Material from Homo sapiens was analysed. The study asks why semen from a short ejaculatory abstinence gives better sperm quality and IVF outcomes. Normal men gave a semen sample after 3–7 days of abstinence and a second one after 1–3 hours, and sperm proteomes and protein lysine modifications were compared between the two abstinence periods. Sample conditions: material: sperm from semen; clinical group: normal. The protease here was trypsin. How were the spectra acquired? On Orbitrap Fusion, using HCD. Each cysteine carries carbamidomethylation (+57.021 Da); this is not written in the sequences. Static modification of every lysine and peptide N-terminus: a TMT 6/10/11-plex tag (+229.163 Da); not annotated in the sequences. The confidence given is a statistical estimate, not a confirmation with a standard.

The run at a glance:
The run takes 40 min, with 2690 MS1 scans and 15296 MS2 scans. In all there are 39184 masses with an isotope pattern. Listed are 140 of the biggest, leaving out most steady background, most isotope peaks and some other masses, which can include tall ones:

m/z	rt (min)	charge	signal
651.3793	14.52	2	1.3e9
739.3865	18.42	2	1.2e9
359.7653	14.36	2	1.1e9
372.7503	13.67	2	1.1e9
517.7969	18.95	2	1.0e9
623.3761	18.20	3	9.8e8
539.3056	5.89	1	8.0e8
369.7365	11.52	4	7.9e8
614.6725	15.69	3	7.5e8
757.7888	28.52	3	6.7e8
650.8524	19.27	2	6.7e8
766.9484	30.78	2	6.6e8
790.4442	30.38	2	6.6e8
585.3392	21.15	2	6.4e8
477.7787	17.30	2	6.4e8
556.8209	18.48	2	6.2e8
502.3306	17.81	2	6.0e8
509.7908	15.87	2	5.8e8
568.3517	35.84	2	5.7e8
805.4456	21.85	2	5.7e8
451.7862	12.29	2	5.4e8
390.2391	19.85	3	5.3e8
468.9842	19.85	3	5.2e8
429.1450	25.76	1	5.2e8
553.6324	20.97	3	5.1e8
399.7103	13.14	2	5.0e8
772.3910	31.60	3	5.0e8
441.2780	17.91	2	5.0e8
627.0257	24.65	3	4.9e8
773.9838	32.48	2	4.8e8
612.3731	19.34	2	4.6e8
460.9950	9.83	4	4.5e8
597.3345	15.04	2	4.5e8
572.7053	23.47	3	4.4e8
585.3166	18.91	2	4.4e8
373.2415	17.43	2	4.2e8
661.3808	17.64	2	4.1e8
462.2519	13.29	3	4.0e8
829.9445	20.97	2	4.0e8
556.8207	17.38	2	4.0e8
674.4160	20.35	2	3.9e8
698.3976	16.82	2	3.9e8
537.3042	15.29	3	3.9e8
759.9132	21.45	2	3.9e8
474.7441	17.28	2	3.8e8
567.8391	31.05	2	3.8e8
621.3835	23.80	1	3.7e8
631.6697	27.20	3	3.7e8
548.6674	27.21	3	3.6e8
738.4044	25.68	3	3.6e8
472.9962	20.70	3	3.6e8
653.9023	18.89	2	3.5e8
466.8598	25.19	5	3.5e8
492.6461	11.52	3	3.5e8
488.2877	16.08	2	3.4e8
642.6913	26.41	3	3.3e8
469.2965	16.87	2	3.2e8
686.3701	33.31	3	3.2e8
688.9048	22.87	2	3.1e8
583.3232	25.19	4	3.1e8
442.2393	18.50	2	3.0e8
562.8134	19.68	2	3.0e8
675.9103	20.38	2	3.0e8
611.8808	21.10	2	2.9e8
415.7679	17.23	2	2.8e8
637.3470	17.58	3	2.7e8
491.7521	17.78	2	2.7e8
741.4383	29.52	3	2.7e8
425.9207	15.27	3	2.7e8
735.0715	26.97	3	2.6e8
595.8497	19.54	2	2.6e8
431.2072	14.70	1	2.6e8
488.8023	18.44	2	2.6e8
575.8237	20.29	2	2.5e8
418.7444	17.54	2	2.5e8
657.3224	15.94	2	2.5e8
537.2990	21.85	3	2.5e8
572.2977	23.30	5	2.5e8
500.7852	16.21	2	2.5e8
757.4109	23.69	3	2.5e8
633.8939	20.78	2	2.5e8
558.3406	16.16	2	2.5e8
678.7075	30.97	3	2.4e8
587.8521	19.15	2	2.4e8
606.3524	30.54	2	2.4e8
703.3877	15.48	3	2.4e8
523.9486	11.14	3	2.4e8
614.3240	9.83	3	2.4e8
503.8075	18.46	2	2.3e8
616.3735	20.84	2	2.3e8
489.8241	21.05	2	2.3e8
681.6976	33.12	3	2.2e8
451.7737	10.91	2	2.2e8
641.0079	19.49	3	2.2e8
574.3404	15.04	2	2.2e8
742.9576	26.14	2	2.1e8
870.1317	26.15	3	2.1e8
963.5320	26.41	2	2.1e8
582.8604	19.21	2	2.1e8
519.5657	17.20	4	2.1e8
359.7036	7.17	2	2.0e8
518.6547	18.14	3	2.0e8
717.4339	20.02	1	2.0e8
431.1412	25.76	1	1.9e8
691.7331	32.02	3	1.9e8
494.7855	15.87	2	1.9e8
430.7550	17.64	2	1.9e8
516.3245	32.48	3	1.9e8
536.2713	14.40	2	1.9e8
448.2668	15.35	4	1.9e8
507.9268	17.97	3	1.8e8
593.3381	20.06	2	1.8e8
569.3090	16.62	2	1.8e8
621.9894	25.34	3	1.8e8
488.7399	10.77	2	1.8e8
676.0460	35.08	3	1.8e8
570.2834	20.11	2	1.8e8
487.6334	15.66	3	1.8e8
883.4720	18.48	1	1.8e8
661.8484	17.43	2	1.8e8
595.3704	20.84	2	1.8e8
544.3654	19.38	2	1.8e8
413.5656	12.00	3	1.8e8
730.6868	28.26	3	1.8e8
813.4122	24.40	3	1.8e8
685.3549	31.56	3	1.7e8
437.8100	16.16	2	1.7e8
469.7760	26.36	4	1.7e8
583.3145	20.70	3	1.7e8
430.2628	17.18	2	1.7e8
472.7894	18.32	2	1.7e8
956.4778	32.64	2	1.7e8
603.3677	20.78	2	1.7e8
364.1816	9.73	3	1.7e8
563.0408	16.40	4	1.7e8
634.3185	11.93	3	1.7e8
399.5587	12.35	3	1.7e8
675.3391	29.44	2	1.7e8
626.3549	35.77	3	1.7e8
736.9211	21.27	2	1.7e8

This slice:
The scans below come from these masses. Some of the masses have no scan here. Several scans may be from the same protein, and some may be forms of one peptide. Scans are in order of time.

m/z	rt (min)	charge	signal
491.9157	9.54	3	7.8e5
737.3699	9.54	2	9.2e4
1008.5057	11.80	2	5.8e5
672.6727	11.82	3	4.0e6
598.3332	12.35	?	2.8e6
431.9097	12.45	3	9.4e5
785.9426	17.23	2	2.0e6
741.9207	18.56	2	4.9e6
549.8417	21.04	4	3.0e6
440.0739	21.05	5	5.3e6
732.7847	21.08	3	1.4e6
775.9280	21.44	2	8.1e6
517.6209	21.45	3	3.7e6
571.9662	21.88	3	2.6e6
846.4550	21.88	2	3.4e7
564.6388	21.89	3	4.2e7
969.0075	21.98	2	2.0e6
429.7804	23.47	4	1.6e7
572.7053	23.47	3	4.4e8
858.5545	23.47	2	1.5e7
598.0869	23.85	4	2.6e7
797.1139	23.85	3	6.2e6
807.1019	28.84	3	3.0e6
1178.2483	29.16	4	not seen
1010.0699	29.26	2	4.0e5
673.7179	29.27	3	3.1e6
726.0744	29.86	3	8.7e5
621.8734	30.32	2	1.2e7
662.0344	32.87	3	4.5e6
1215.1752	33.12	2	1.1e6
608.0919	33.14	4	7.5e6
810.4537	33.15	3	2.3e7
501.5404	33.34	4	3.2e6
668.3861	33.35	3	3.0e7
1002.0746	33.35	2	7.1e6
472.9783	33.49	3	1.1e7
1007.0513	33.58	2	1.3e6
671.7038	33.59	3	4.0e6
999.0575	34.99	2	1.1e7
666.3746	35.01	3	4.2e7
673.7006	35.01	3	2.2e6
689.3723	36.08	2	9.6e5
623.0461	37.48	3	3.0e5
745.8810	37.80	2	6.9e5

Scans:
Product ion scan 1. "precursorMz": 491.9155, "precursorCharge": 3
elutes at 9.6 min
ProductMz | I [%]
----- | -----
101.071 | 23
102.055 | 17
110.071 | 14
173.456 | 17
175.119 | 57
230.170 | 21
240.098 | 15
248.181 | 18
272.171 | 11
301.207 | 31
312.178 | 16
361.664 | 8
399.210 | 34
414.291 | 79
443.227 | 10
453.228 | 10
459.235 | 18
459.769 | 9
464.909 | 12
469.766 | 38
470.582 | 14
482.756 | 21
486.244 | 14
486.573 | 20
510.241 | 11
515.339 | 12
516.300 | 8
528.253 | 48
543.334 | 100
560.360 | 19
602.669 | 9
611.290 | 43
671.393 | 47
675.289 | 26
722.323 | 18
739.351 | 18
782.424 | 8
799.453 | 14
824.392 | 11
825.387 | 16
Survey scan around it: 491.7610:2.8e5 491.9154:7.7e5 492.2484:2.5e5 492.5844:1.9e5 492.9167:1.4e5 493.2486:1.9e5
Matched peaks: y1 (175.119) | y2 (312.178) | y3 (399.210) | y4 (528.253) | y5 (675.289) | b1 (301.207) | b2 (414.291) | b3 (543.334) | b4 (671.393) | b5 (799.453) | y4-H2O (510.241) | y5-CH4SO (611.290) | y6-CH4SO (739.351) | b5-NH3 (782.424) | a3 (515.339) | precursor-CH4SO+++ (470.582) | precursor-NH3+++ (486.244) | immonium Q (101.071) | immonium E (102.055) | immonium H (110.071) | intact tag (230.170)
Likeliest peptide: ALEQQM[Oxidation]ESHR
Probability correct: 99%

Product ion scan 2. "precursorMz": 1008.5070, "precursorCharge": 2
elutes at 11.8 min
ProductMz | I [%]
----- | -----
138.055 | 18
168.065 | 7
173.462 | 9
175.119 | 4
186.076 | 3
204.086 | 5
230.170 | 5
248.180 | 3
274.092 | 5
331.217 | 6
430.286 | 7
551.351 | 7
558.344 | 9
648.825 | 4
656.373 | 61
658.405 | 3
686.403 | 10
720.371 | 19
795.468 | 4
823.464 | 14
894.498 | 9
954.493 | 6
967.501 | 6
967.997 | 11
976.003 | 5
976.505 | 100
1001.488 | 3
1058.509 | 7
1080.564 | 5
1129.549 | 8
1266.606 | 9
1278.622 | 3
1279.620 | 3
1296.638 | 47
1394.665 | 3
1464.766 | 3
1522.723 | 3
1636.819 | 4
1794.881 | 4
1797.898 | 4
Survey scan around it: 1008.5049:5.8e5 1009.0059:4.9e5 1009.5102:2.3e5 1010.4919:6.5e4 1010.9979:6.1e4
Matched peaks: y1 (175.119) | y6 (720.371) | b1 (331.217) | b2 (430.286) | b3 (558.344) | b4 (686.403) | b5 (823.464) | b6 (894.498) | b8 (1080.564) | b10 (1296.638) | b10++ (648.825) | y6-CH4SO (656.373) | y9-CH4SO (1001.488) | y10-CH4SO (1058.509) | y11-CH4SO (1129.549) | y12-CH4SO (1266.606) | y13-CH4SO (1394.665) | y14-CH4SO (1522.723) | b10-H2O (1278.622) | b10-NH3 (1279.620) | a4 (658.405) | a5 (795.468) | precursor-CH4SO++ (976.505) | intact tag (230.170)
Likeliest peptide: TVQQHAGETDPVTTM[Oxidation]R
Probability correct: 99%

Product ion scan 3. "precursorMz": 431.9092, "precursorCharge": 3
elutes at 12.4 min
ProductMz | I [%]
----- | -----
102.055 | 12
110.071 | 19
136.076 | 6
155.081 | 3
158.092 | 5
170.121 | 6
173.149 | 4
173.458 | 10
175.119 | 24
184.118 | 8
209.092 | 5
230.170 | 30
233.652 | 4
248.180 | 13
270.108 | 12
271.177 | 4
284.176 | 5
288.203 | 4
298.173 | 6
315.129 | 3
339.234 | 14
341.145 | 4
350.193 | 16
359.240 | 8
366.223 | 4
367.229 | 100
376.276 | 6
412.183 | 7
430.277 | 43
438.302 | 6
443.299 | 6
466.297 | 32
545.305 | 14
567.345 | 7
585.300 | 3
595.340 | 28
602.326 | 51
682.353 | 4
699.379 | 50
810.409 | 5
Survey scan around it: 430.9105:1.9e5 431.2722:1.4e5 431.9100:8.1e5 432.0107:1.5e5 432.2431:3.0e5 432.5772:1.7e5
Matched peaks: y1 (175.119) | y2 (288.203) | y3 (359.240) | y4 (430.277) | y5 (545.305) | y6 (602.326) | y7 (699.379) | y7++ (350.193) | b1 (367.229) | b1++ (184.118) | b2 (466.297) | b2++ (233.652) | b3 (595.340) | b3++ (298.173) | y1-NH3 (158.092) | y2-NH3 (271.177) | y6-NH3 (585.300) | y7-NH3 (682.353) | y8-H2O (810.409) | a1 (339.234) | a2 (438.302) | a3 (567.345) | internal PG (155.081) | internal PGN[Deamidated] (270.108) | internal GN[Deamidated]AA (315.129) | internal PGN[Deamidated]A (341.145) | internal PGN[Deamidated]AA (412.183) | immonium E (102.055) | immonium H (110.071) | intact tag (230.170)
Likeliest peptide: HVEPGN[Deamidated]AAIR
Probability correct: 99%

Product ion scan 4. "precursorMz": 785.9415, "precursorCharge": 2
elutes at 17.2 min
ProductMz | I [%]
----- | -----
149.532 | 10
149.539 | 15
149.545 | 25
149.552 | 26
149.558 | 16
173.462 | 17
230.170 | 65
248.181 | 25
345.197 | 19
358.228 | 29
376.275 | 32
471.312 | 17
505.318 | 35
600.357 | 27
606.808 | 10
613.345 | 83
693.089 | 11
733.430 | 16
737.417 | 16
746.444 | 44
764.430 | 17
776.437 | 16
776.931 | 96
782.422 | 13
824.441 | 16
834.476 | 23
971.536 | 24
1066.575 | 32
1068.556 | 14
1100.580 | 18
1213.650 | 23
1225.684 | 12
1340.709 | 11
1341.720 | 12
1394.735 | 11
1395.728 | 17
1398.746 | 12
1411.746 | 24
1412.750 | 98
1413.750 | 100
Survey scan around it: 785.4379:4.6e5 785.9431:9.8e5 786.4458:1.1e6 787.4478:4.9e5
Matched peaks: y1 (376.275) | y2 (505.318) | y4 (733.430) | y5 (834.476) | y6 (971.536) | y7 (1100.580) | y8 (1213.650) | b1 (358.228) | b2 (471.312) | b3 (600.357) | b4 (737.417) | b7 (1066.575) | precursor-H2O++ (776.931) | intact tag (230.170)
Likeliest peptide: QIEHTLN[Deamidated]EK
Probability correct: 98%

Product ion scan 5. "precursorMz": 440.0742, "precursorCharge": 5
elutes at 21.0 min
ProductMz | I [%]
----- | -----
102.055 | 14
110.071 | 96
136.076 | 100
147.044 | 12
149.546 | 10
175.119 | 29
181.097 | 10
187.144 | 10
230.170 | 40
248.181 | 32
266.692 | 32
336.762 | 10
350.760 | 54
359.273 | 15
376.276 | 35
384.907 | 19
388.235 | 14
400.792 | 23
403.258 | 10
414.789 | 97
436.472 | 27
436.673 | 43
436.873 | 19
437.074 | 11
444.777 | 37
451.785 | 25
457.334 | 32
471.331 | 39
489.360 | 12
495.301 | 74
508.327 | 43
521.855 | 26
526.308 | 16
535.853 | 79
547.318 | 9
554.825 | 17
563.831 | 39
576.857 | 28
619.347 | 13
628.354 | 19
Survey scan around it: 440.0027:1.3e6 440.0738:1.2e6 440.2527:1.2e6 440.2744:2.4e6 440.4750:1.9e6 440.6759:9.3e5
Matched peaks: y1 (175.119) | y2++ (266.692) | y4++ (388.235) | y5++ (444.777) | y6++ (495.301) | y7++ (563.831) | y8++ (628.354) | b2++ (350.760) | b3++ (414.789) | b4++ (471.331) | b5++ (535.853) | b6+++ (403.258) | y7-H2O++ (554.825) | y8-H2O++ (619.347) | precursor-H2O^5 (436.472) | precursor-NH3^5 (436.673) | immonium E (102.055) | immonium H (110.071) | intact tag (230.170) | precursor-NH3^5 iso1 (436.873) | precursor-NH3^5 iso2 (437.074)
Likeliest peptide: LKQIEHTLNEKR
Probability correct: 99%

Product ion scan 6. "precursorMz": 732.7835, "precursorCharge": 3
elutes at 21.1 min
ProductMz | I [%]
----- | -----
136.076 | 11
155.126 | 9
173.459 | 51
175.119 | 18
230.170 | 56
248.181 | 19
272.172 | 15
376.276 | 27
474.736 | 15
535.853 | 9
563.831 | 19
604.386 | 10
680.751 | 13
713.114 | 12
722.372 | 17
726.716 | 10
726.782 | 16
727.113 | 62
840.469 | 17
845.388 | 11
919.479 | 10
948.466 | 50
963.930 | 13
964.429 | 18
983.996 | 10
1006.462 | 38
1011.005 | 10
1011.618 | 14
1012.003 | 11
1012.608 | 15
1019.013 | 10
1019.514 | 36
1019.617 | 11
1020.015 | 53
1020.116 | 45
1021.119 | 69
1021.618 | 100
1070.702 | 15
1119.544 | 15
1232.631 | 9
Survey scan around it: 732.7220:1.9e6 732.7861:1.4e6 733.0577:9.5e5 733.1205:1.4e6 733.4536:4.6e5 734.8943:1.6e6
Same neutral mass as scan 5, at another charge and at about the same time. The peaks in common include that scan's b5++, y1 and y7++.
Matched peaks: y1 (175.119) | y7++ (563.831) | b5 (1070.702) | b5++ (535.853) | b6++ (604.386) | b11++ (1011.618) | precursor-H2O+++ (726.782) | precursor-NH3+++ (727.113) | intact tag (230.170)
Likeliest peptide: LKQIEHTLNEKR
Probability correct: 90%

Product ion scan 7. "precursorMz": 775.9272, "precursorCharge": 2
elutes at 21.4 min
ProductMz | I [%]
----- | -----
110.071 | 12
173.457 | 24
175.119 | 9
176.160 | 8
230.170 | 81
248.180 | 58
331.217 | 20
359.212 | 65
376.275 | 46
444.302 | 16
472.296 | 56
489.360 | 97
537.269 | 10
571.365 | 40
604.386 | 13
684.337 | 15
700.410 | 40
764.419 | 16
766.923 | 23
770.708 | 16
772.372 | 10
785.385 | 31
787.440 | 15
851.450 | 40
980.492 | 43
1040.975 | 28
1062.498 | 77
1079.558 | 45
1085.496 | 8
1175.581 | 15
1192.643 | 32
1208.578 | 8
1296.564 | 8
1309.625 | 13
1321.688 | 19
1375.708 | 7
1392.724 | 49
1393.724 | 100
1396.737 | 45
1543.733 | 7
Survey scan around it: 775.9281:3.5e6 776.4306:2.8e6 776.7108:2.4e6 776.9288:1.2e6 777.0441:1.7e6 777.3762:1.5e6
Matched peaks: y1 (376.275) | y2 (489.360) | y3 (604.386) | y4 (764.419) | y5 (851.450) | y6 (980.492) | y7 (1079.558) | y8 (1192.643) | b1 (359.212) | b2 (472.296) | b3 (571.365) | b4 (700.410) | b5 (787.440) | b7 (1062.498) | b8 (1175.581) | a1 (331.217) | a2 (444.302) | precursor-H2O++ (766.923) | intact tag (230.170)
Likeliest peptide: EIVESCDLK
Probability correct: 99%

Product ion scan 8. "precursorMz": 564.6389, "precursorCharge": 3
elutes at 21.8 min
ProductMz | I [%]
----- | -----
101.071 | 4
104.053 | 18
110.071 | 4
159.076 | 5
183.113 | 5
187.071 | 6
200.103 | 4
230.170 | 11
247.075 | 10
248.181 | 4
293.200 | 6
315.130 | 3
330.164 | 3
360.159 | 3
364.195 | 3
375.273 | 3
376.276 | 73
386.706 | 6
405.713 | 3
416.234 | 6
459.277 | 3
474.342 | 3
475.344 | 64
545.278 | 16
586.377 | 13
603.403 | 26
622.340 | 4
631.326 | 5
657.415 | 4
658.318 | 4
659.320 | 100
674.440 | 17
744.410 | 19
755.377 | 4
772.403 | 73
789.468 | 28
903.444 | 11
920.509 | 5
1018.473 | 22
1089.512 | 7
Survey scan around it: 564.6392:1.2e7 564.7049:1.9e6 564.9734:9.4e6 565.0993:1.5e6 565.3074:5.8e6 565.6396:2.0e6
Matched peaks: y1 (376.276) | y2 (475.344) | y3 (603.403) | y4 (674.440) | y5 (789.468) | y6 (920.509) | b2 (416.234) | b3 (545.278) | b4 (659.320) | b5 (772.403) | b6 (903.444) | b7 (1018.473) | b8 (1089.512) | y3-NH3 (586.377) | y4-NH3 (657.415) | b5-NH3 (755.377) | a4 (631.326) | a5 (744.410) | internal DA-CO (159.076) | internal DA (187.071) | internal AQ (200.103) | internal MD (247.075) | internal DAQ (315.130) | internal LMD (360.159) | immonium Q (101.071) | immonium M (104.053) | intact tag (230.170)
Likeliest peptide: GEENLMDAQVK
Probability correct: 99%

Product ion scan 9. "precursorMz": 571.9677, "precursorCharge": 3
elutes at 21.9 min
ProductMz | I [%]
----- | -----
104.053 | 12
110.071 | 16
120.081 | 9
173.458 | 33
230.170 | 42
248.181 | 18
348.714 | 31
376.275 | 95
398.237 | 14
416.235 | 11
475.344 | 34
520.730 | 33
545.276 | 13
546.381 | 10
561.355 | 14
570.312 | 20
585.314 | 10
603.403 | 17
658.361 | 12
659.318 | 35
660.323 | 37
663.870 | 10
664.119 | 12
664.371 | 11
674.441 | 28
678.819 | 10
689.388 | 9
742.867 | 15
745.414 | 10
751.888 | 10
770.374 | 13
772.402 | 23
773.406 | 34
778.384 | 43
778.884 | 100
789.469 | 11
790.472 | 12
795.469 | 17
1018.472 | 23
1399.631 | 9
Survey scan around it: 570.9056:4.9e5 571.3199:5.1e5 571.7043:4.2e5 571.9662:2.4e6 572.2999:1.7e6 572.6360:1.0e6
Relative to scan 8, this peptide measures about 21.99 Da heavier. Shared peaks include scan 8's b2, b3, b4, b5, y1, y2, y3 and y4.
Matched peaks: y1 (376.275) | y2 (475.344) | y3 (603.403) | y4 (674.441) | y8++ (585.314) | b2 (416.235) | b3 (545.276) | b4 (659.318) | b5 (772.402) | immonium M (104.053) | intact tag (230.170)
Likeliest peptide: GEENLMDAQVK with a sodium ion in place of a proton (+21.982 Da); the site is not settled
Probability correct: 90%

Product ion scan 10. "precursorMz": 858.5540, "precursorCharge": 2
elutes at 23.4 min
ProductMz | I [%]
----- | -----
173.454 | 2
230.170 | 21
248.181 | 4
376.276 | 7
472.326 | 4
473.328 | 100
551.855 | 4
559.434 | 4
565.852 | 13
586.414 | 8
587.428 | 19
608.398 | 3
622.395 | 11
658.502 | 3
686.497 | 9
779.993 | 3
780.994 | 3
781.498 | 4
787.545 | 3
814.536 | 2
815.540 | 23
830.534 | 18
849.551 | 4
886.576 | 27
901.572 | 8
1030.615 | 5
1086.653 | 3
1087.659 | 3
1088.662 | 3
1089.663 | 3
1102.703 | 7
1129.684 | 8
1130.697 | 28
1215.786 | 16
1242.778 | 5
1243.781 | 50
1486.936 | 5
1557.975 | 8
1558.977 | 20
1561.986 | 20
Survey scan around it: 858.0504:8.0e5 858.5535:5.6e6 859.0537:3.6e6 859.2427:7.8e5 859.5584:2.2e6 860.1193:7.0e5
Matched peaks: y1 (376.276) | y2 (473.328) | y3 (586.414) | y5 (830.534) | y6 (901.572) | y7 (1030.615) | y8 (1129.684) | b1 (587.428) | b2 (686.497) | b3 (815.540) | b4 (886.576) | b6 (1130.697) | b6++ (565.852) | b7 (1243.781) | b7++ (622.395) | a1 (559.434) | a2 (658.502) | a3 (787.545) | a6 (1102.703) | a7 (1215.786) | precursor-H2O++ (849.551) | intact tag (230.170)
Likeliest peptide: KVEAPFIPK
Probability correct: 99%

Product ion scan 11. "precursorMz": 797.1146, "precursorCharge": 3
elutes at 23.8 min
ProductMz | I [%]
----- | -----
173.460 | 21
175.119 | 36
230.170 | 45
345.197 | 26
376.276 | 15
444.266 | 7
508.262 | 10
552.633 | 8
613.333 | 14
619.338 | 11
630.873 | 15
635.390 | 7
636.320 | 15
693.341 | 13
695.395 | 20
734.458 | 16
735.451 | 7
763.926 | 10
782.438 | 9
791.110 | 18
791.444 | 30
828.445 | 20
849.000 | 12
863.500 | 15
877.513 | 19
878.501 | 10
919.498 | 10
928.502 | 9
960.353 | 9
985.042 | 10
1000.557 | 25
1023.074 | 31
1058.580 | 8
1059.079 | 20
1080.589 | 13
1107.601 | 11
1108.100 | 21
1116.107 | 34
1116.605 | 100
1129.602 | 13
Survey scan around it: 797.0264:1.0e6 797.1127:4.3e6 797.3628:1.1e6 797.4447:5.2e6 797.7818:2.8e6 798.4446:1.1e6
Matched peaks: y1 (175.119) | y5 (635.390) | y6 (734.458) | y7 (863.500) | y8 (1000.557) | y9 (1129.602) | y12++ (849.000) | y13++ (877.513) | y15++ (1023.074) | b1 (345.197) | b2 (508.262) | b3 (636.320) | b4 (693.341) | b7++ (630.873) | b8++ (695.395) | b9++ (763.926) | b10++ (828.445) | b12++ (928.502) | b13++ (985.042) | b14++ (1058.580) | b12-H2O++ (919.498) | precursor-H2O+++ (791.110) | precursor-NH3+++ (791.444) | intact tag (230.170) | b14++ iso1 (1059.079)
Likeliest peptide: DYQGPLKEHEVTIFVR
Probability correct: 99%

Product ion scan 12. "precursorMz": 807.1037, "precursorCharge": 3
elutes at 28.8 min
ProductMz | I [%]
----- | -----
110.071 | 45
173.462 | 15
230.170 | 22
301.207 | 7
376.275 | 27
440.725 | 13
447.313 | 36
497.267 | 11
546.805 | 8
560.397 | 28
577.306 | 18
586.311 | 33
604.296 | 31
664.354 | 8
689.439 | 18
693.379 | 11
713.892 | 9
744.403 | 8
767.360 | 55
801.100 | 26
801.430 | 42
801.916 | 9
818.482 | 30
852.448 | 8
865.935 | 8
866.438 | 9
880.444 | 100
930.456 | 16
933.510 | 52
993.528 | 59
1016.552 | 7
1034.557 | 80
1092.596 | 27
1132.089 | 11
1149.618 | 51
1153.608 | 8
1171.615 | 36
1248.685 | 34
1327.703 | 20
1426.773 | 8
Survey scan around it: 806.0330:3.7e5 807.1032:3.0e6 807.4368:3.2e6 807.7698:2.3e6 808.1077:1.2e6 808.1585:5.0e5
Matched peaks: y1 (376.275) | y2 (447.313) | y3 (560.397) | y4 (689.439) | y5 (818.482) | y6 (933.510) | y7 (1034.557) | y8 (1171.615) | y8++ (586.311) | y10 (1327.703) | y10++ (664.354) | y11 (1426.773) | y11++ (713.892) | b1 (301.207) | b4 (604.296) | b5 (767.360) | b6 (880.444) | b7 (993.528) | b8 (1092.596) | b9 (1149.618) | b10 (1248.685) | b11++ (693.379) | b14++ (865.935) | b15++ (930.456) | y7-H2O (1016.552) | y8-H2O (1153.608) | y8-H2O++ (577.306) | a6 (852.448) | precursor-H2O+++ (801.100) | precursor-NH3+++ (801.430) | immonium H (110.071) | intact tag (230.170) | b14++ iso1 (866.438)
Likeliest peptide: AMGDYLIVGVHTDEEIAK
Probability correct: 99%

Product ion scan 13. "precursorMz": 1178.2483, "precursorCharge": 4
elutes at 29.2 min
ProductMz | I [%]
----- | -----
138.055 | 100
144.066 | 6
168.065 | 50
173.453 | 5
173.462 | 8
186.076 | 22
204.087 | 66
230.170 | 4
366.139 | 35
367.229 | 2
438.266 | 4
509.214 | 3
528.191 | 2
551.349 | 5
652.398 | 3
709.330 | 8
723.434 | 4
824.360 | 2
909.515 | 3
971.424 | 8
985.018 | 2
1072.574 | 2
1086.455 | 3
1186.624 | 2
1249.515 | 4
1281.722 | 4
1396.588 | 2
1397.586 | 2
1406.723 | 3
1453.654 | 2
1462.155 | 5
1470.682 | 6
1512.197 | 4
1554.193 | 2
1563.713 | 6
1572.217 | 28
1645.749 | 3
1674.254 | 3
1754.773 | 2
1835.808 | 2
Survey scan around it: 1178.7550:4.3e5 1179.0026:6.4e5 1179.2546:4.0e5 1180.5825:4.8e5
Matched peaks: y4 (509.214) | y6 (709.330) | y7 (824.360) | y8 (971.424) | y9 (1086.455) | y10 (1249.515) | y11 (1396.588) | b1 (367.229) | b2 (438.266) | b3 (551.349) | b4 (652.398) | b5 (723.434) | b6 (909.515) | b7 (1072.574) | b8 (1186.624) | HexNAc fragment oxonium (138.055) | HexNAc fragment oxonium (144.066) | HexNAc-2H2O oxonium (168.065) | HexNAc-H2O oxonium (186.076) | HexNAc oxonium (204.087) | HexHexNAc oxonium (366.139) | Hex2HexNAc oxonium (528.191) | Y0++ (1470.682) | Y1++ (1572.217) | Y3++ (1754.773) | Y4++ (1835.808) | intact tag (230.170) | y11 iso1 (1397.586)
Likeliest peptide: HAITAWYNETQFYDFDSLSCSR plus an N-glycan near 1769 Da; its composition is open, taking the precursor as the M+1 isotope peak
Probability correct: 90%

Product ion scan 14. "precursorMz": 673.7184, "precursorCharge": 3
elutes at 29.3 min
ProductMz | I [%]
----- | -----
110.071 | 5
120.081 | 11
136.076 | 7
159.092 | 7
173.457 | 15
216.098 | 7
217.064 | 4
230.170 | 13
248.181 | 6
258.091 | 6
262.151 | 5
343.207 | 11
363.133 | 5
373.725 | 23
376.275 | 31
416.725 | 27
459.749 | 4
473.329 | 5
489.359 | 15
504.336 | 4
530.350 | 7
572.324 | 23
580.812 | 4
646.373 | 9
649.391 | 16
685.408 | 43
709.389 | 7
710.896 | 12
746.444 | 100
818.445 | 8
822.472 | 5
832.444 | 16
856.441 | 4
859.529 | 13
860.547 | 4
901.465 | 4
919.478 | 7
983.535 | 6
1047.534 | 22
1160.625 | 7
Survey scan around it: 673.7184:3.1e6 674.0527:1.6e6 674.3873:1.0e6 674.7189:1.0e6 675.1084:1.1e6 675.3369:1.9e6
Matched peaks: y1 (376.275) | y2 (489.359) | y3 (649.391) | y4 (746.444) | y4++ (373.725) | y5 (859.529) | b3 (572.324) | b4 (685.408) | b5 (832.444) | b6 (919.478) | b7 (1047.534) | b8 (1160.625) | b6-H2O (901.465) | b7-CH4SO (983.535) | internal SQ (216.098) | internal PC (258.091) | internal M[Oxidation]SQ (363.133) | intact tag (230.170)
Likeliest peptide: ENVIM[Oxidation]SQILPCIK
Probability correct: 99%

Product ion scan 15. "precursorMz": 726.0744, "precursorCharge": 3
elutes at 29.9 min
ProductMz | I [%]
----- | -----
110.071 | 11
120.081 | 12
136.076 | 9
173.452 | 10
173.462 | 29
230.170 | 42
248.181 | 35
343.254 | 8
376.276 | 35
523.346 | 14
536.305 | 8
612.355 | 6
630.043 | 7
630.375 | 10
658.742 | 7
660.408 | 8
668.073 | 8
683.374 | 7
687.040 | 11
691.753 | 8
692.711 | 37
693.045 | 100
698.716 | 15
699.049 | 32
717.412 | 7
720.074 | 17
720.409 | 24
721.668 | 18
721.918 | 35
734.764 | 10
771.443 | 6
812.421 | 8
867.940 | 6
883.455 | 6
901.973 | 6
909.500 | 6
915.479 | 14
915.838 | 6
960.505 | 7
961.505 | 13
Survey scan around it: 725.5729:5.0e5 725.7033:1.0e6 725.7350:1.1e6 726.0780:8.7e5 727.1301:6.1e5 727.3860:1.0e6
Matched peaks: no ion series assigned
Likeliest peptide: unknown

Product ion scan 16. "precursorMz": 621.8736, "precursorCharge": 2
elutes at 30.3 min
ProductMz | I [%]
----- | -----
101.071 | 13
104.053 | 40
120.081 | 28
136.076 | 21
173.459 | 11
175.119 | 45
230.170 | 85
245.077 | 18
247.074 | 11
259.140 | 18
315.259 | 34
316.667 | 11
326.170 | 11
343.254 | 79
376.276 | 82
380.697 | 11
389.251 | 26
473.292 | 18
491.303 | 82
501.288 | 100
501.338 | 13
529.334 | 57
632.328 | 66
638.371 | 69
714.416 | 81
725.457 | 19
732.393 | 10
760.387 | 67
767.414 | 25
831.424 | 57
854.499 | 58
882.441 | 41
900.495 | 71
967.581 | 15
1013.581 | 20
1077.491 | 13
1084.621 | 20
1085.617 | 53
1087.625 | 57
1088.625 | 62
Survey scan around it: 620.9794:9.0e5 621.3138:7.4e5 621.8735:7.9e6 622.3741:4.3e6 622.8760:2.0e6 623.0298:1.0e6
Matched peaks: y1 (175.119) | y3 (389.251) | y6 (714.416) | y7 (900.495) | b1 (343.254) | b2 (529.334) | b4 (725.457) | b5 (854.499) | b6 (967.581) | y2-NH3 (259.140) | a1 (315.259) | a2 (501.338) | internal PVE (326.170) | intact tag (230.170)
Likeliest peptide: LWPVEITR
Probability correct: 99%

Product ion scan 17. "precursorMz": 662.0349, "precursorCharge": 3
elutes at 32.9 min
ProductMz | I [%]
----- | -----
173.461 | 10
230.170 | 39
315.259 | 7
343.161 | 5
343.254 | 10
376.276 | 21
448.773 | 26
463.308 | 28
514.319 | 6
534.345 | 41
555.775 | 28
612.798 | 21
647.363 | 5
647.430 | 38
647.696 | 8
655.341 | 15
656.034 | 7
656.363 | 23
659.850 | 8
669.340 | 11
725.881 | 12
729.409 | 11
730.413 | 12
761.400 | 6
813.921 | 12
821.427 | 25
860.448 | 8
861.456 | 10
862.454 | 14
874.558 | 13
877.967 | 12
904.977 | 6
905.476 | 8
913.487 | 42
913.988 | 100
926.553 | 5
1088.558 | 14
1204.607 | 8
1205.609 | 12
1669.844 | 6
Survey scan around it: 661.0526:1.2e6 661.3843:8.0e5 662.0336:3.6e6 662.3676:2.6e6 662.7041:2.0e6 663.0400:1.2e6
Matched peaks: y1 (376.276) | y2 (463.308) | y3 (534.345) | y4 (647.430) | y6 (874.558) | y14++ (821.427) | b1 (343.254) | b3 (514.319) | b6 (729.409) | b7 (860.448) | a1 (315.259) | precursor-H2O+++ (656.034) | precursor-NH3+++ (656.363) | intact tag (230.170)
Likeliest peptide: IGNTGGMLDNILASK, carrying a sodium ion in place of a proton (+21.982 Da) at an undetermined site
Probability correct: 90%

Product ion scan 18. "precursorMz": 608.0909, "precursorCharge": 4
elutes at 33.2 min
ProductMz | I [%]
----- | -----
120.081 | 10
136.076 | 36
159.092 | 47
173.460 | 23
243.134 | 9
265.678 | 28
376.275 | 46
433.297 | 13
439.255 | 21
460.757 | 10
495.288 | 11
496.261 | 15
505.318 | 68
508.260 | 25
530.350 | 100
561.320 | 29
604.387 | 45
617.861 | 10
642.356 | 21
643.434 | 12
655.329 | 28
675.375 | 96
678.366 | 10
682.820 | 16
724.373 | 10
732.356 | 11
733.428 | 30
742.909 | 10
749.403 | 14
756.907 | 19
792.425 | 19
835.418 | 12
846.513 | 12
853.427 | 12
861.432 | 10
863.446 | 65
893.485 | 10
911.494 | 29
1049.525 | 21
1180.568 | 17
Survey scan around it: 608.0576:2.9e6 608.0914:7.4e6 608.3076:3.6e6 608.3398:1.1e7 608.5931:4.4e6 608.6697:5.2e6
Matched peaks: y1 (376.275) | y2 (505.318) | y3 (604.387) | y4 (733.428) | y5 (846.513) | b2 (495.288) | b3 (642.356) | b6 (911.494) | b8++ (561.320) | b9++ (617.861) | b10++ (675.375) | b11++ (756.907) | b12++ (792.425) | b6-H2O (893.485) | b7-NH3++ (496.261) | internal LE (243.134) | internal PLLD (439.255) | immonium F (120.081) | immonium Y (136.076)
Likeliest peptide: QHFPATPLLDYALEVEK
Probability correct: 99%
Apparently also in the isolation window: YGDLANWMIPGK [z=3] - y2 (433.297) | y3 (530.350) | y4 (643.434) | b4 (678.366) | b5 (749.403) | b6 (863.446) | b7 (1049.525) | b8 (1180.568)

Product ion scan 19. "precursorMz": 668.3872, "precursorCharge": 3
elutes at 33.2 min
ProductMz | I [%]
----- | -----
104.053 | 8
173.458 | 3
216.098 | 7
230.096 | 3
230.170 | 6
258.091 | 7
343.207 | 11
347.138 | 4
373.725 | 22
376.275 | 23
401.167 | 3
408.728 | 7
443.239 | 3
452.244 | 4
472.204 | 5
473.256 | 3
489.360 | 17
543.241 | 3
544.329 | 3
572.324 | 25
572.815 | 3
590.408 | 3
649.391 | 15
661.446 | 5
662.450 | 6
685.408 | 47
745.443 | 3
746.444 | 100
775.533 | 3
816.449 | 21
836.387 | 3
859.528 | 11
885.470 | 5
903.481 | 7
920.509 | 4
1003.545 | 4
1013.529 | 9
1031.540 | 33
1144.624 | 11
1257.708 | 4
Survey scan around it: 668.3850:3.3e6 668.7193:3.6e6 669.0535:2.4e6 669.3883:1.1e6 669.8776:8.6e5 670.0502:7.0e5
Relative to scan 14, this peptide measures about 15.99 Da lighter. Recurring here: scan 14's b3, b4, y1, y2, y3, y4, y4++ and y5. Shifted by that mass: that scan's b5 to 816.449, b6 to 903.481, b7 to 1031.540, b8 to 1144.624.
Matched peaks: y1 (376.275) | y2 (489.360) | y3 (649.391) | y4 (746.444) | y4++ (373.725) | y5 (859.528) | b2 (473.256) | b3 (572.324) | b4 (685.408) | b5 (816.449) | b6 (903.481) | b7 (1031.540) | b8 (1144.624) | b9 (1257.708) | b6-H2O (885.470) | b7-H2O (1013.529) | a3 (544.329) | a7 (1003.545) | internal SQ (216.098) | internal PC-CO (230.096) | internal PC (258.091) | internal MSQ (347.138) | immonium M (104.053) | intact tag (230.170)
Likeliest peptide: ENVIMSQILPCIK
Probability correct: 99%

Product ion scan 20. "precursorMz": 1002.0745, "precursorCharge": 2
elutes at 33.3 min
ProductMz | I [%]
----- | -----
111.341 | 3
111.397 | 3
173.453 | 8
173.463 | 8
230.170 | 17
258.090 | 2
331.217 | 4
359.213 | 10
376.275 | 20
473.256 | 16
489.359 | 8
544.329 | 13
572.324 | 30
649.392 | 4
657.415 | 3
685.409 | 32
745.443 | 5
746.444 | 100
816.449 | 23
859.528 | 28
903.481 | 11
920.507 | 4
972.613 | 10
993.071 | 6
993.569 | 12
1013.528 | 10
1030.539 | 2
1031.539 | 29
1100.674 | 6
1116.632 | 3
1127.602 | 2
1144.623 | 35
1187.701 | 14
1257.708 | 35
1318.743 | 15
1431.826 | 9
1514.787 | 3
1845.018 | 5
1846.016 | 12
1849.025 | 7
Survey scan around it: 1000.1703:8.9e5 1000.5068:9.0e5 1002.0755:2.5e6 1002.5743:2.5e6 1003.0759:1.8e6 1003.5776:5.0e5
The same neutral mass as scan 19, in a different charge state and at about the same time. The peaks in common include that scan's b7, b8, b9, y1, y2, y3, y4 and y5.
Matched peaks: y1 (376.275) | y2 (489.359) | y3 (649.392) | y4 (746.444) | y5 (859.528) | y6 (972.613) | y7 (1100.674) | y8 (1187.701) | y9 (1318.743) | y10 (1431.826) | b1 (359.213) | b2 (473.256) | b3 (572.324) | b4 (685.409) | b5 (816.449) | b6 (903.481) | b7 (1031.539) | b8 (1144.623) | b9 (1257.708) | b11 (1514.787) | b7-H2O (1013.528) | b8-NH3 (1127.602) | a1 (331.217) | a3 (544.329) | a4 (657.415) | a8 (1116.632) | precursor-H2O++ (993.071) | precursor-NH3++ (993.569) | internal PC (258.090) | intact tag (230.170)
Likeliest peptide: ENVIMSQILPCIK
Probability correct: 99%

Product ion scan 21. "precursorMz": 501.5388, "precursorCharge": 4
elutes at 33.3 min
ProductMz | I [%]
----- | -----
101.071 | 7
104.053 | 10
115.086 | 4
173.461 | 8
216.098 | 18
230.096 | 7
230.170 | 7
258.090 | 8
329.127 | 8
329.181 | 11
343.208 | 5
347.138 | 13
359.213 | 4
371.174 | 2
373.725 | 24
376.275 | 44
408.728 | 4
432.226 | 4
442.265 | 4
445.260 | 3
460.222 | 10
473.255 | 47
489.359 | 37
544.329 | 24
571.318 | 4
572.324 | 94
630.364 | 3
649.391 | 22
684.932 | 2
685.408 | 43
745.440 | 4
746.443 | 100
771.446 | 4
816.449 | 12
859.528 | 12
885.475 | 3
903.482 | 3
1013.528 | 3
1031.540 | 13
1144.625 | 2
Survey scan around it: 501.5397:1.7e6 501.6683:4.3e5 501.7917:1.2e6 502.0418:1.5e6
The same neutral mass as scan 20, at another charge and at about the same time. Recurring here: that scan's b6, b7, b8, y1, y2, y3, y4 and y5.
Matched peaks: y1 (376.275) | y2 (489.359) | y3 (649.391) | y4 (746.443) | y4++ (373.725) | y5 (859.528) | b1 (359.213) | b2 (473.255) | b3 (572.324) | b4 (685.408) | b5 (816.449) | b6 (903.482) | b7 (1031.540) | b8 (1144.625) | b6-H2O (885.475) | b7-H2O (1013.528) | a2 (445.260) | a3 (544.329) | internal SQ (216.098) | internal PC-CO (230.096) | internal PC (258.090) | internal MSQ-H2O (329.127) | internal SQI (329.181) | internal MSQ (347.138) | internal LPC (371.174) | internal SQIL (442.265) | internal IMSQ (460.222) | immonium Q (101.071) | immonium M (104.053) | intact tag (230.170)
Likeliest peptide: ENVIMSQILPCIK
Probability correct: 99%

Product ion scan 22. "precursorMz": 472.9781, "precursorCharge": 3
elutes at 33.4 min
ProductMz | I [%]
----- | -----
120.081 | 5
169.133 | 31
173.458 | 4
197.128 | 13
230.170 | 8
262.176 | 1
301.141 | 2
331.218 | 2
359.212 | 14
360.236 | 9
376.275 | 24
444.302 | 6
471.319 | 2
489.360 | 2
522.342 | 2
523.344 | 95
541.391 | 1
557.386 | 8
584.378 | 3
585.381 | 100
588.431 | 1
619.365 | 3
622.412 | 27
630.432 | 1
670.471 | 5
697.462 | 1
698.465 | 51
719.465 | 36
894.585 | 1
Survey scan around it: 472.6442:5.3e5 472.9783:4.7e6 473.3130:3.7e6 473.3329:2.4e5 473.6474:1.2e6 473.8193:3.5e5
Matched peaks: y1 (376.275) | y2 (523.344) | y2++ (262.176) | y3 (622.412) | y4 (719.465) | y4++ (360.236) | b1 (359.212) | b3 (585.381) | b4 (698.465) | b6 (894.585) | a1 (331.218) | a2 (444.302) | a3 (557.386) | a4 (670.471) | internal PV-CO (169.133) | internal PV (197.128) | immonium F (120.081) | intact tag (230.170)
Likeliest peptide: EILIPVFK
Probability correct: 99%

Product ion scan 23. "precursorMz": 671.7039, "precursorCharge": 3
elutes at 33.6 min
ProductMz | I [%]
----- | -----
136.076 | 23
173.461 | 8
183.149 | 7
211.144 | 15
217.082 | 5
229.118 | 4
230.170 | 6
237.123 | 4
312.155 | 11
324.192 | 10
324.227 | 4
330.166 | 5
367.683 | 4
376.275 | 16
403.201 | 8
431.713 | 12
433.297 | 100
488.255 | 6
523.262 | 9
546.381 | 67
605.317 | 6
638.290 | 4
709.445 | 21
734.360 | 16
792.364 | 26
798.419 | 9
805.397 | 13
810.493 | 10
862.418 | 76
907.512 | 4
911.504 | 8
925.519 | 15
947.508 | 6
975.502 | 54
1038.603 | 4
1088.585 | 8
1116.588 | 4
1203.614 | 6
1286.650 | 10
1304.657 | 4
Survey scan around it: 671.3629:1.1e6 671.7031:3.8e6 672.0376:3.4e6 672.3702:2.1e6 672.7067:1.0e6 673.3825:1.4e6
Matched peaks: y1 (376.275) | y2 (433.297) | y3 (546.381) | y4 (709.445) | y5 (810.493) | y6 (925.519) | y7 (1038.603) | b3 (605.317) | b4 (734.360) | b5 (805.397) | b6 (862.418) | b7 (975.502) | b8 (1088.585) | b9 (1203.614) | b10 (1304.657) | y6-H2O (907.512) | b6-CH4SO (798.419) | b7-CH4SO (911.504) | b10-H2O (1286.650) | a7 (947.508) | internal DT (217.082) | internal LD (229.118) | internal LDT-H2O (312.155) | internal LDT (330.166) | immonium Y (136.076) | intact tag (230.170)
Likeliest peptide: DM[Oxidation]LEAGILDTYLGK
Probability correct: 99%

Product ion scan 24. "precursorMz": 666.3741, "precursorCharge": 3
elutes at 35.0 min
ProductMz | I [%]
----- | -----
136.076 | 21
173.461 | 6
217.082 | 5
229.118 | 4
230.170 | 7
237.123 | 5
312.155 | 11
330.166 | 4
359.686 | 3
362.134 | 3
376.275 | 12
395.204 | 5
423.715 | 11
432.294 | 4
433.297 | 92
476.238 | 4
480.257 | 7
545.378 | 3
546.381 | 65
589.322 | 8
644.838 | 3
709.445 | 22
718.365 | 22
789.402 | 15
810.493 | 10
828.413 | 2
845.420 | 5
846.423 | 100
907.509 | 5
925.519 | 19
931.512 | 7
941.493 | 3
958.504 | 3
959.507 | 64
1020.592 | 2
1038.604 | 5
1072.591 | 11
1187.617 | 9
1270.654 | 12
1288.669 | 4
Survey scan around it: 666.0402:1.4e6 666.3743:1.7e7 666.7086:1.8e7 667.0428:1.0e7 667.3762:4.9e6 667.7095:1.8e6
Compared with scan 23, this peptide measures about 15.99 Da lighter. The peaks in common include scan 23's y1, y2, y3, y4, y5, y6 and y7. Moved by the same mass: scan 23's b3 to 589.322, b4 to 718.365, b5 to 789.402, b6 to 846.423, b7 to 959.507.
Matched peaks: y1 (376.275) | y2 (433.297) | y3 (546.381) | y4 (709.445) | y5 (810.493) | y6 (925.519) | y7 (1038.604) | b2 (476.238) | b3 (589.322) | b4 (718.365) | b5 (789.402) | b6 (846.423) | b7 (959.507) | b8 (1072.591) | b9 (1187.617) | b10 (1288.669) | y6-H2O (907.509) | y7-H2O (1020.592) | b6-H2O (828.413) | b7-H2O (941.493) | b10-H2O (1270.654) | a7 (931.512) | internal DT (217.082) | internal LD (229.118) | internal LDT-H2O (312.155) | internal LDT (330.166) | immonium Y (136.076) | intact tag (230.170)
Likeliest peptide: DMLEAGILDTYLGK
Probability correct: 99%

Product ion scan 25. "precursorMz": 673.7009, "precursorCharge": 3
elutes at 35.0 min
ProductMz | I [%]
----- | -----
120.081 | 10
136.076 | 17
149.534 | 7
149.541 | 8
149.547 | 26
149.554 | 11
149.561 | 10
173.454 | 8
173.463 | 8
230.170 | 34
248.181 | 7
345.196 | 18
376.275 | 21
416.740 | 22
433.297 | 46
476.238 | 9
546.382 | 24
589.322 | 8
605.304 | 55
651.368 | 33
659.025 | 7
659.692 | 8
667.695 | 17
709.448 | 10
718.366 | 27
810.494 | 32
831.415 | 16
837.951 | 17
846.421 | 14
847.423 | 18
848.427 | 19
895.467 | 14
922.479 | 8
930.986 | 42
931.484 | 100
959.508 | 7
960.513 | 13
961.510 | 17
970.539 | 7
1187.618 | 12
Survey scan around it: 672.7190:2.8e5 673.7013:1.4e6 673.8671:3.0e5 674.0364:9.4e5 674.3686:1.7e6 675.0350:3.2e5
Compared with scan 24, this peptide measures about 21.98 Da heavier. The peaks in common include that scan's b4, b6, b7, y1, y2, y3, y4 and y5.
Matched peaks: y1 (376.275) | y2 (433.297) | y3 (546.382) | y4 (709.448) | y5 (810.494) | y10++ (651.368) | y13++ (837.951) | b1 (345.196) | b2 (476.238) | b3 (589.322) | b4 (718.366) | b6 (846.421) | b7 (959.508) | precursor-H2O+++ (667.695) | immonium Y (136.076) | intact tag (230.170)
Likeliest peptide: DMLEAGILDTYLGK + a sodium ion in place of a proton (+21.982 Da) (site open)
Probability correct: 90%

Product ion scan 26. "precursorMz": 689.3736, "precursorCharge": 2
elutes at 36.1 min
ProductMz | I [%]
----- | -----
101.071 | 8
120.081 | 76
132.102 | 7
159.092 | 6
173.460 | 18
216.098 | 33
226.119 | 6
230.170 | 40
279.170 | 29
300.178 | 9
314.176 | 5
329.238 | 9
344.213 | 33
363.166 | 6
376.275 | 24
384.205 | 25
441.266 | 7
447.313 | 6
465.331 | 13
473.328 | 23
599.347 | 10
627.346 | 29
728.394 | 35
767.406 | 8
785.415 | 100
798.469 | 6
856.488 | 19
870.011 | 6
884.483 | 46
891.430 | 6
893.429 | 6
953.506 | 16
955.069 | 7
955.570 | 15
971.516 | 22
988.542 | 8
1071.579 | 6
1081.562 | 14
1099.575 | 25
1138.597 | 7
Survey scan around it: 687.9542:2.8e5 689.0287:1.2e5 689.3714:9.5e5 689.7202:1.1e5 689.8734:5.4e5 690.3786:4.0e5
Matched peaks: y1 (132.102) | y2 (279.170) | b1 (344.213) | b2 (441.266) | b3 (627.346) | b4 (728.394) | b5 (785.415) | b6 (884.483) | b7 (971.516) | b8 (1099.575) | b5-H2O (767.406) | b7-H2O (953.506) | b8-H2O (1081.562) | a3 (599.347) | a6 (856.488) | a8 (1071.579) | internal SQ (216.098) | internal SQF (363.166) | immonium Q (101.071) | immonium F (120.081) | immonium W (159.092) | intact tag (230.170)
Likeliest peptide: NPWTGVSQFL
Probability correct: 99%

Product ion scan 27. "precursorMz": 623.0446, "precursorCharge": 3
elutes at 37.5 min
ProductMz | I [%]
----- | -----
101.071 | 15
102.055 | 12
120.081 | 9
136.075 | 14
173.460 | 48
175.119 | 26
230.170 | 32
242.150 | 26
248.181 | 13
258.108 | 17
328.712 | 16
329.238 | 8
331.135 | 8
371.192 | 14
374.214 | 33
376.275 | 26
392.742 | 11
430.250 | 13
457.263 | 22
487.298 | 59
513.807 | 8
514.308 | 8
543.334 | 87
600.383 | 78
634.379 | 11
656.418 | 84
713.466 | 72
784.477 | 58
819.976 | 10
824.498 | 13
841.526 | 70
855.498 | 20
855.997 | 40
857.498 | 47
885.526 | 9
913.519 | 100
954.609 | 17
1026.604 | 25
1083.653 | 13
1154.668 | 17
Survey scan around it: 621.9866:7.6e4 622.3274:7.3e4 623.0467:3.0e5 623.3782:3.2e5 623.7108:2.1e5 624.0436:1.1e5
Matched peaks: y1 (175.119) | y3 (374.214) | y4 (487.298) | y5 (600.383) | y6 (713.466) | y7 (841.526) | y8 (954.609) | y9 (1083.653) | b2 (430.250) | b3 (543.334) | b4 (656.418) | b5 (784.477) | b6 (913.519) | b7 (1026.604) | b8 (1154.668) | y7-NH3 (824.498) | a6 (885.526) | internal LQ (242.150) | internal QE (258.108) | internal LQE (371.192) | immonium Q (101.071) | immonium E (102.055) | intact tag (230.170)
Likeliest peptide: EALLQELQLIIAQR
Probability correct: 99%

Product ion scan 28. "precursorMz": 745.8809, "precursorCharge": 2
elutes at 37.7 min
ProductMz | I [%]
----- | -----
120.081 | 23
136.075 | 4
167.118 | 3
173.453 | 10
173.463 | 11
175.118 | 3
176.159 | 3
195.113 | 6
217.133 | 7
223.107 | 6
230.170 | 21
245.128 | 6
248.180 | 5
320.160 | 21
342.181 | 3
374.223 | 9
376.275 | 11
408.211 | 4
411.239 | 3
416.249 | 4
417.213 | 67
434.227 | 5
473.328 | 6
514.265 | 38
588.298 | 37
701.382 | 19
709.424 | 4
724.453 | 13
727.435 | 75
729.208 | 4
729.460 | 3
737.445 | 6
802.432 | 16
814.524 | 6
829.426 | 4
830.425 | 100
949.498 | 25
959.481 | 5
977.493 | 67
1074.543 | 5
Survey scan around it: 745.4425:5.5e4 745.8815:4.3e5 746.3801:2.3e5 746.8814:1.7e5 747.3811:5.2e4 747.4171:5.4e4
Matched peaks: y2 (223.107) | y3 (320.160) | y4 (417.213) | y5 (514.265) | b1 (416.249) | b3 (588.298) | b4 (701.382) | b5 (830.425) | b6 (977.493) | b7 (1074.543) | b6-H2O (959.481) | a5 (802.432) | a6 (949.498) | internal PP-CO (167.118) | internal PP (195.113) | internal FP-CO (217.133) | internal FP (245.128) | internal FPP (342.181) | immonium F (120.081) | intact tag (230.170)
Likeliest peptide: WGDIEFPPPFG
Probability correct: 99%

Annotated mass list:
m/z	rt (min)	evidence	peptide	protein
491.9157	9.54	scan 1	ALEQQM[Oxidation]ESHR	KIF5C
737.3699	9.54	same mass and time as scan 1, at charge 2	ALEQQM[Oxidation]ESHR	KIF5C
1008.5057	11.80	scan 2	TVQQHAGETDPVTTM[Oxidation]R	HAGH
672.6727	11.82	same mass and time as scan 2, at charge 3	TVQQHAGETDPVTTM[Oxidation]R	HAGH
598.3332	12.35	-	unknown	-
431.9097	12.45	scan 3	HVEPGN[Deamidated]AAIR	HAGH
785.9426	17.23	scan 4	QIEHTLN[Deamidated]EK	PRKACA (or a close relative)
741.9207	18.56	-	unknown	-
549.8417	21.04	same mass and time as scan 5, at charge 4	LKQIEHTLNEKR	PRKACA (or a close relative)
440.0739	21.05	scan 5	LKQIEHTLNEKR	PRKACA (or a close relative)
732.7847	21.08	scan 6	LKQIEHTLNEKR	PRKACA (or a close relative)
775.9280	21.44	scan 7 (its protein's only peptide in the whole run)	EIVESCDLK	SEC31A (rests on one peptide)
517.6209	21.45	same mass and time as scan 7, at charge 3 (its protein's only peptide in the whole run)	EIVESCDLK	SEC31A (rests on one peptide)
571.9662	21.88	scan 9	GEENLMDAQVK and a sodium ion in place of a proton (+21.982 Da), position not fixed by the fragments	CCT8
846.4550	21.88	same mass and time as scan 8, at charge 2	GEENLMDAQVK	CCT8
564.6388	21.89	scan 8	GEENLMDAQVK	CCT8
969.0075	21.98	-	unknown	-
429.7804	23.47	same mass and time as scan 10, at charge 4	KVEAPFIPK	PRKACA (or a close relative)
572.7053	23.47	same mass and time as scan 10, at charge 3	KVEAPFIPK	PRKACA (or a close relative)
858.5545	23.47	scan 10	KVEAPFIPK	PRKACA (or a close relative)
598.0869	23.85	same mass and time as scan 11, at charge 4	DYQGPLKEHEVTIFVR	ACLY
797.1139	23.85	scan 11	DYQGPLKEHEVTIFVR	ACLY
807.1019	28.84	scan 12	AMGDYLIVGVHTDEEIAK	PCYT2
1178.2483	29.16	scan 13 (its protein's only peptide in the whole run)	HAITAWYNETQFYDFDSLSCSR plus an N-glycan near 1769 Da; its composition is open, taking the precursor as the M+1 isotope peak	GLIPR1L1 (rests on one peptide)
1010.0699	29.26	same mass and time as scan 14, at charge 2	ENVIM[Oxidation]SQILPCIK	PPP2R1A
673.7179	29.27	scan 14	ENVIM[Oxidation]SQILPCIK	PPP2R1A
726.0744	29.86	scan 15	unknown	-
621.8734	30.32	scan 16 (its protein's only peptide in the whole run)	LWPVEITR	CFAP70 (rests on one peptide)
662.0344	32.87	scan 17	IGNTGGMLDNILASK and a sodium ion in place of a proton (+21.982 Da), position not fixed by the fragments	ACLY
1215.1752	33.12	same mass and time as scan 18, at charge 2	QHFPATPLLDYALEVEK	ACLY
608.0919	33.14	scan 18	QHFPATPLLDYALEVEK	ACLY
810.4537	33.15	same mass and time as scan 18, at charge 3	QHFPATPLLDYALEVEK	ACLY
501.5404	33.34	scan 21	ENVIMSQILPCIK	PPP2R1A
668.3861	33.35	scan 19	ENVIMSQILPCIK	PPP2R1A
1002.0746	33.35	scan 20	ENVIMSQILPCIK	PPP2R1A
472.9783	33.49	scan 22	EILIPVFK	ACLY
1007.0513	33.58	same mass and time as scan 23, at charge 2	DM[Oxidation]LEAGILDTYLGK	CCT8
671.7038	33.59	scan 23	DM[Oxidation]LEAGILDTYLGK	CCT8
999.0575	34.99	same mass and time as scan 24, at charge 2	DMLEAGILDTYLGK	CCT8
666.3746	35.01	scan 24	DMLEAGILDTYLGK	CCT8
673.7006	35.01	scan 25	DMLEAGILDTYLGK with a sodium ion in place of a proton (+21.982 Da); the site is not settled	CCT8
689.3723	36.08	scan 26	NPWTGVSQFL	PCYT2
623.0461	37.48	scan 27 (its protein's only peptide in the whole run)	EALLQELQLIIAQR	WWC3 (rests on one peptide)
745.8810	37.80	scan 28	WGDIEFPPPFG	ACLY

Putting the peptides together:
- Scans 2 and 3: 2 peptides of Hydroxyacylglutathione hydrolase, mitochondrial (HAGH, Q16775). These scans cover residues 233-242 and 279-294 of its 308 residues.
- Scans 4, 5, 6 and 10: 3 peptides of cAMP-dependent protein kinase catalytic subunit alpha (PRKACA, P17612). These scans cover residues 83-94 and 310-318 of its 351 residues. Each could also come from a close relative.
- Scans 8, 9, 23, 24 and 25: 2 peptides of T-complex protein 1 subunit theta (CCT8, P50990). These scans cover residues 271-281 and 491-504 of its 548 residues.
- Scans 11, 17, 18, 22 and 28: 5 peptides of ATP-citrate synthase (ACLY, P53396). These scans cover residues 233-243, 363-378, 547-554, 636-650 and 996-1012 of its 1101 residues.
- Scans 12 and 26: 2 peptides of Ethanolamine-phosphate cytidylyltransferase (PCYT2, Q99447). These scans cover residues 47-64 and 185-194 of its 389 residues.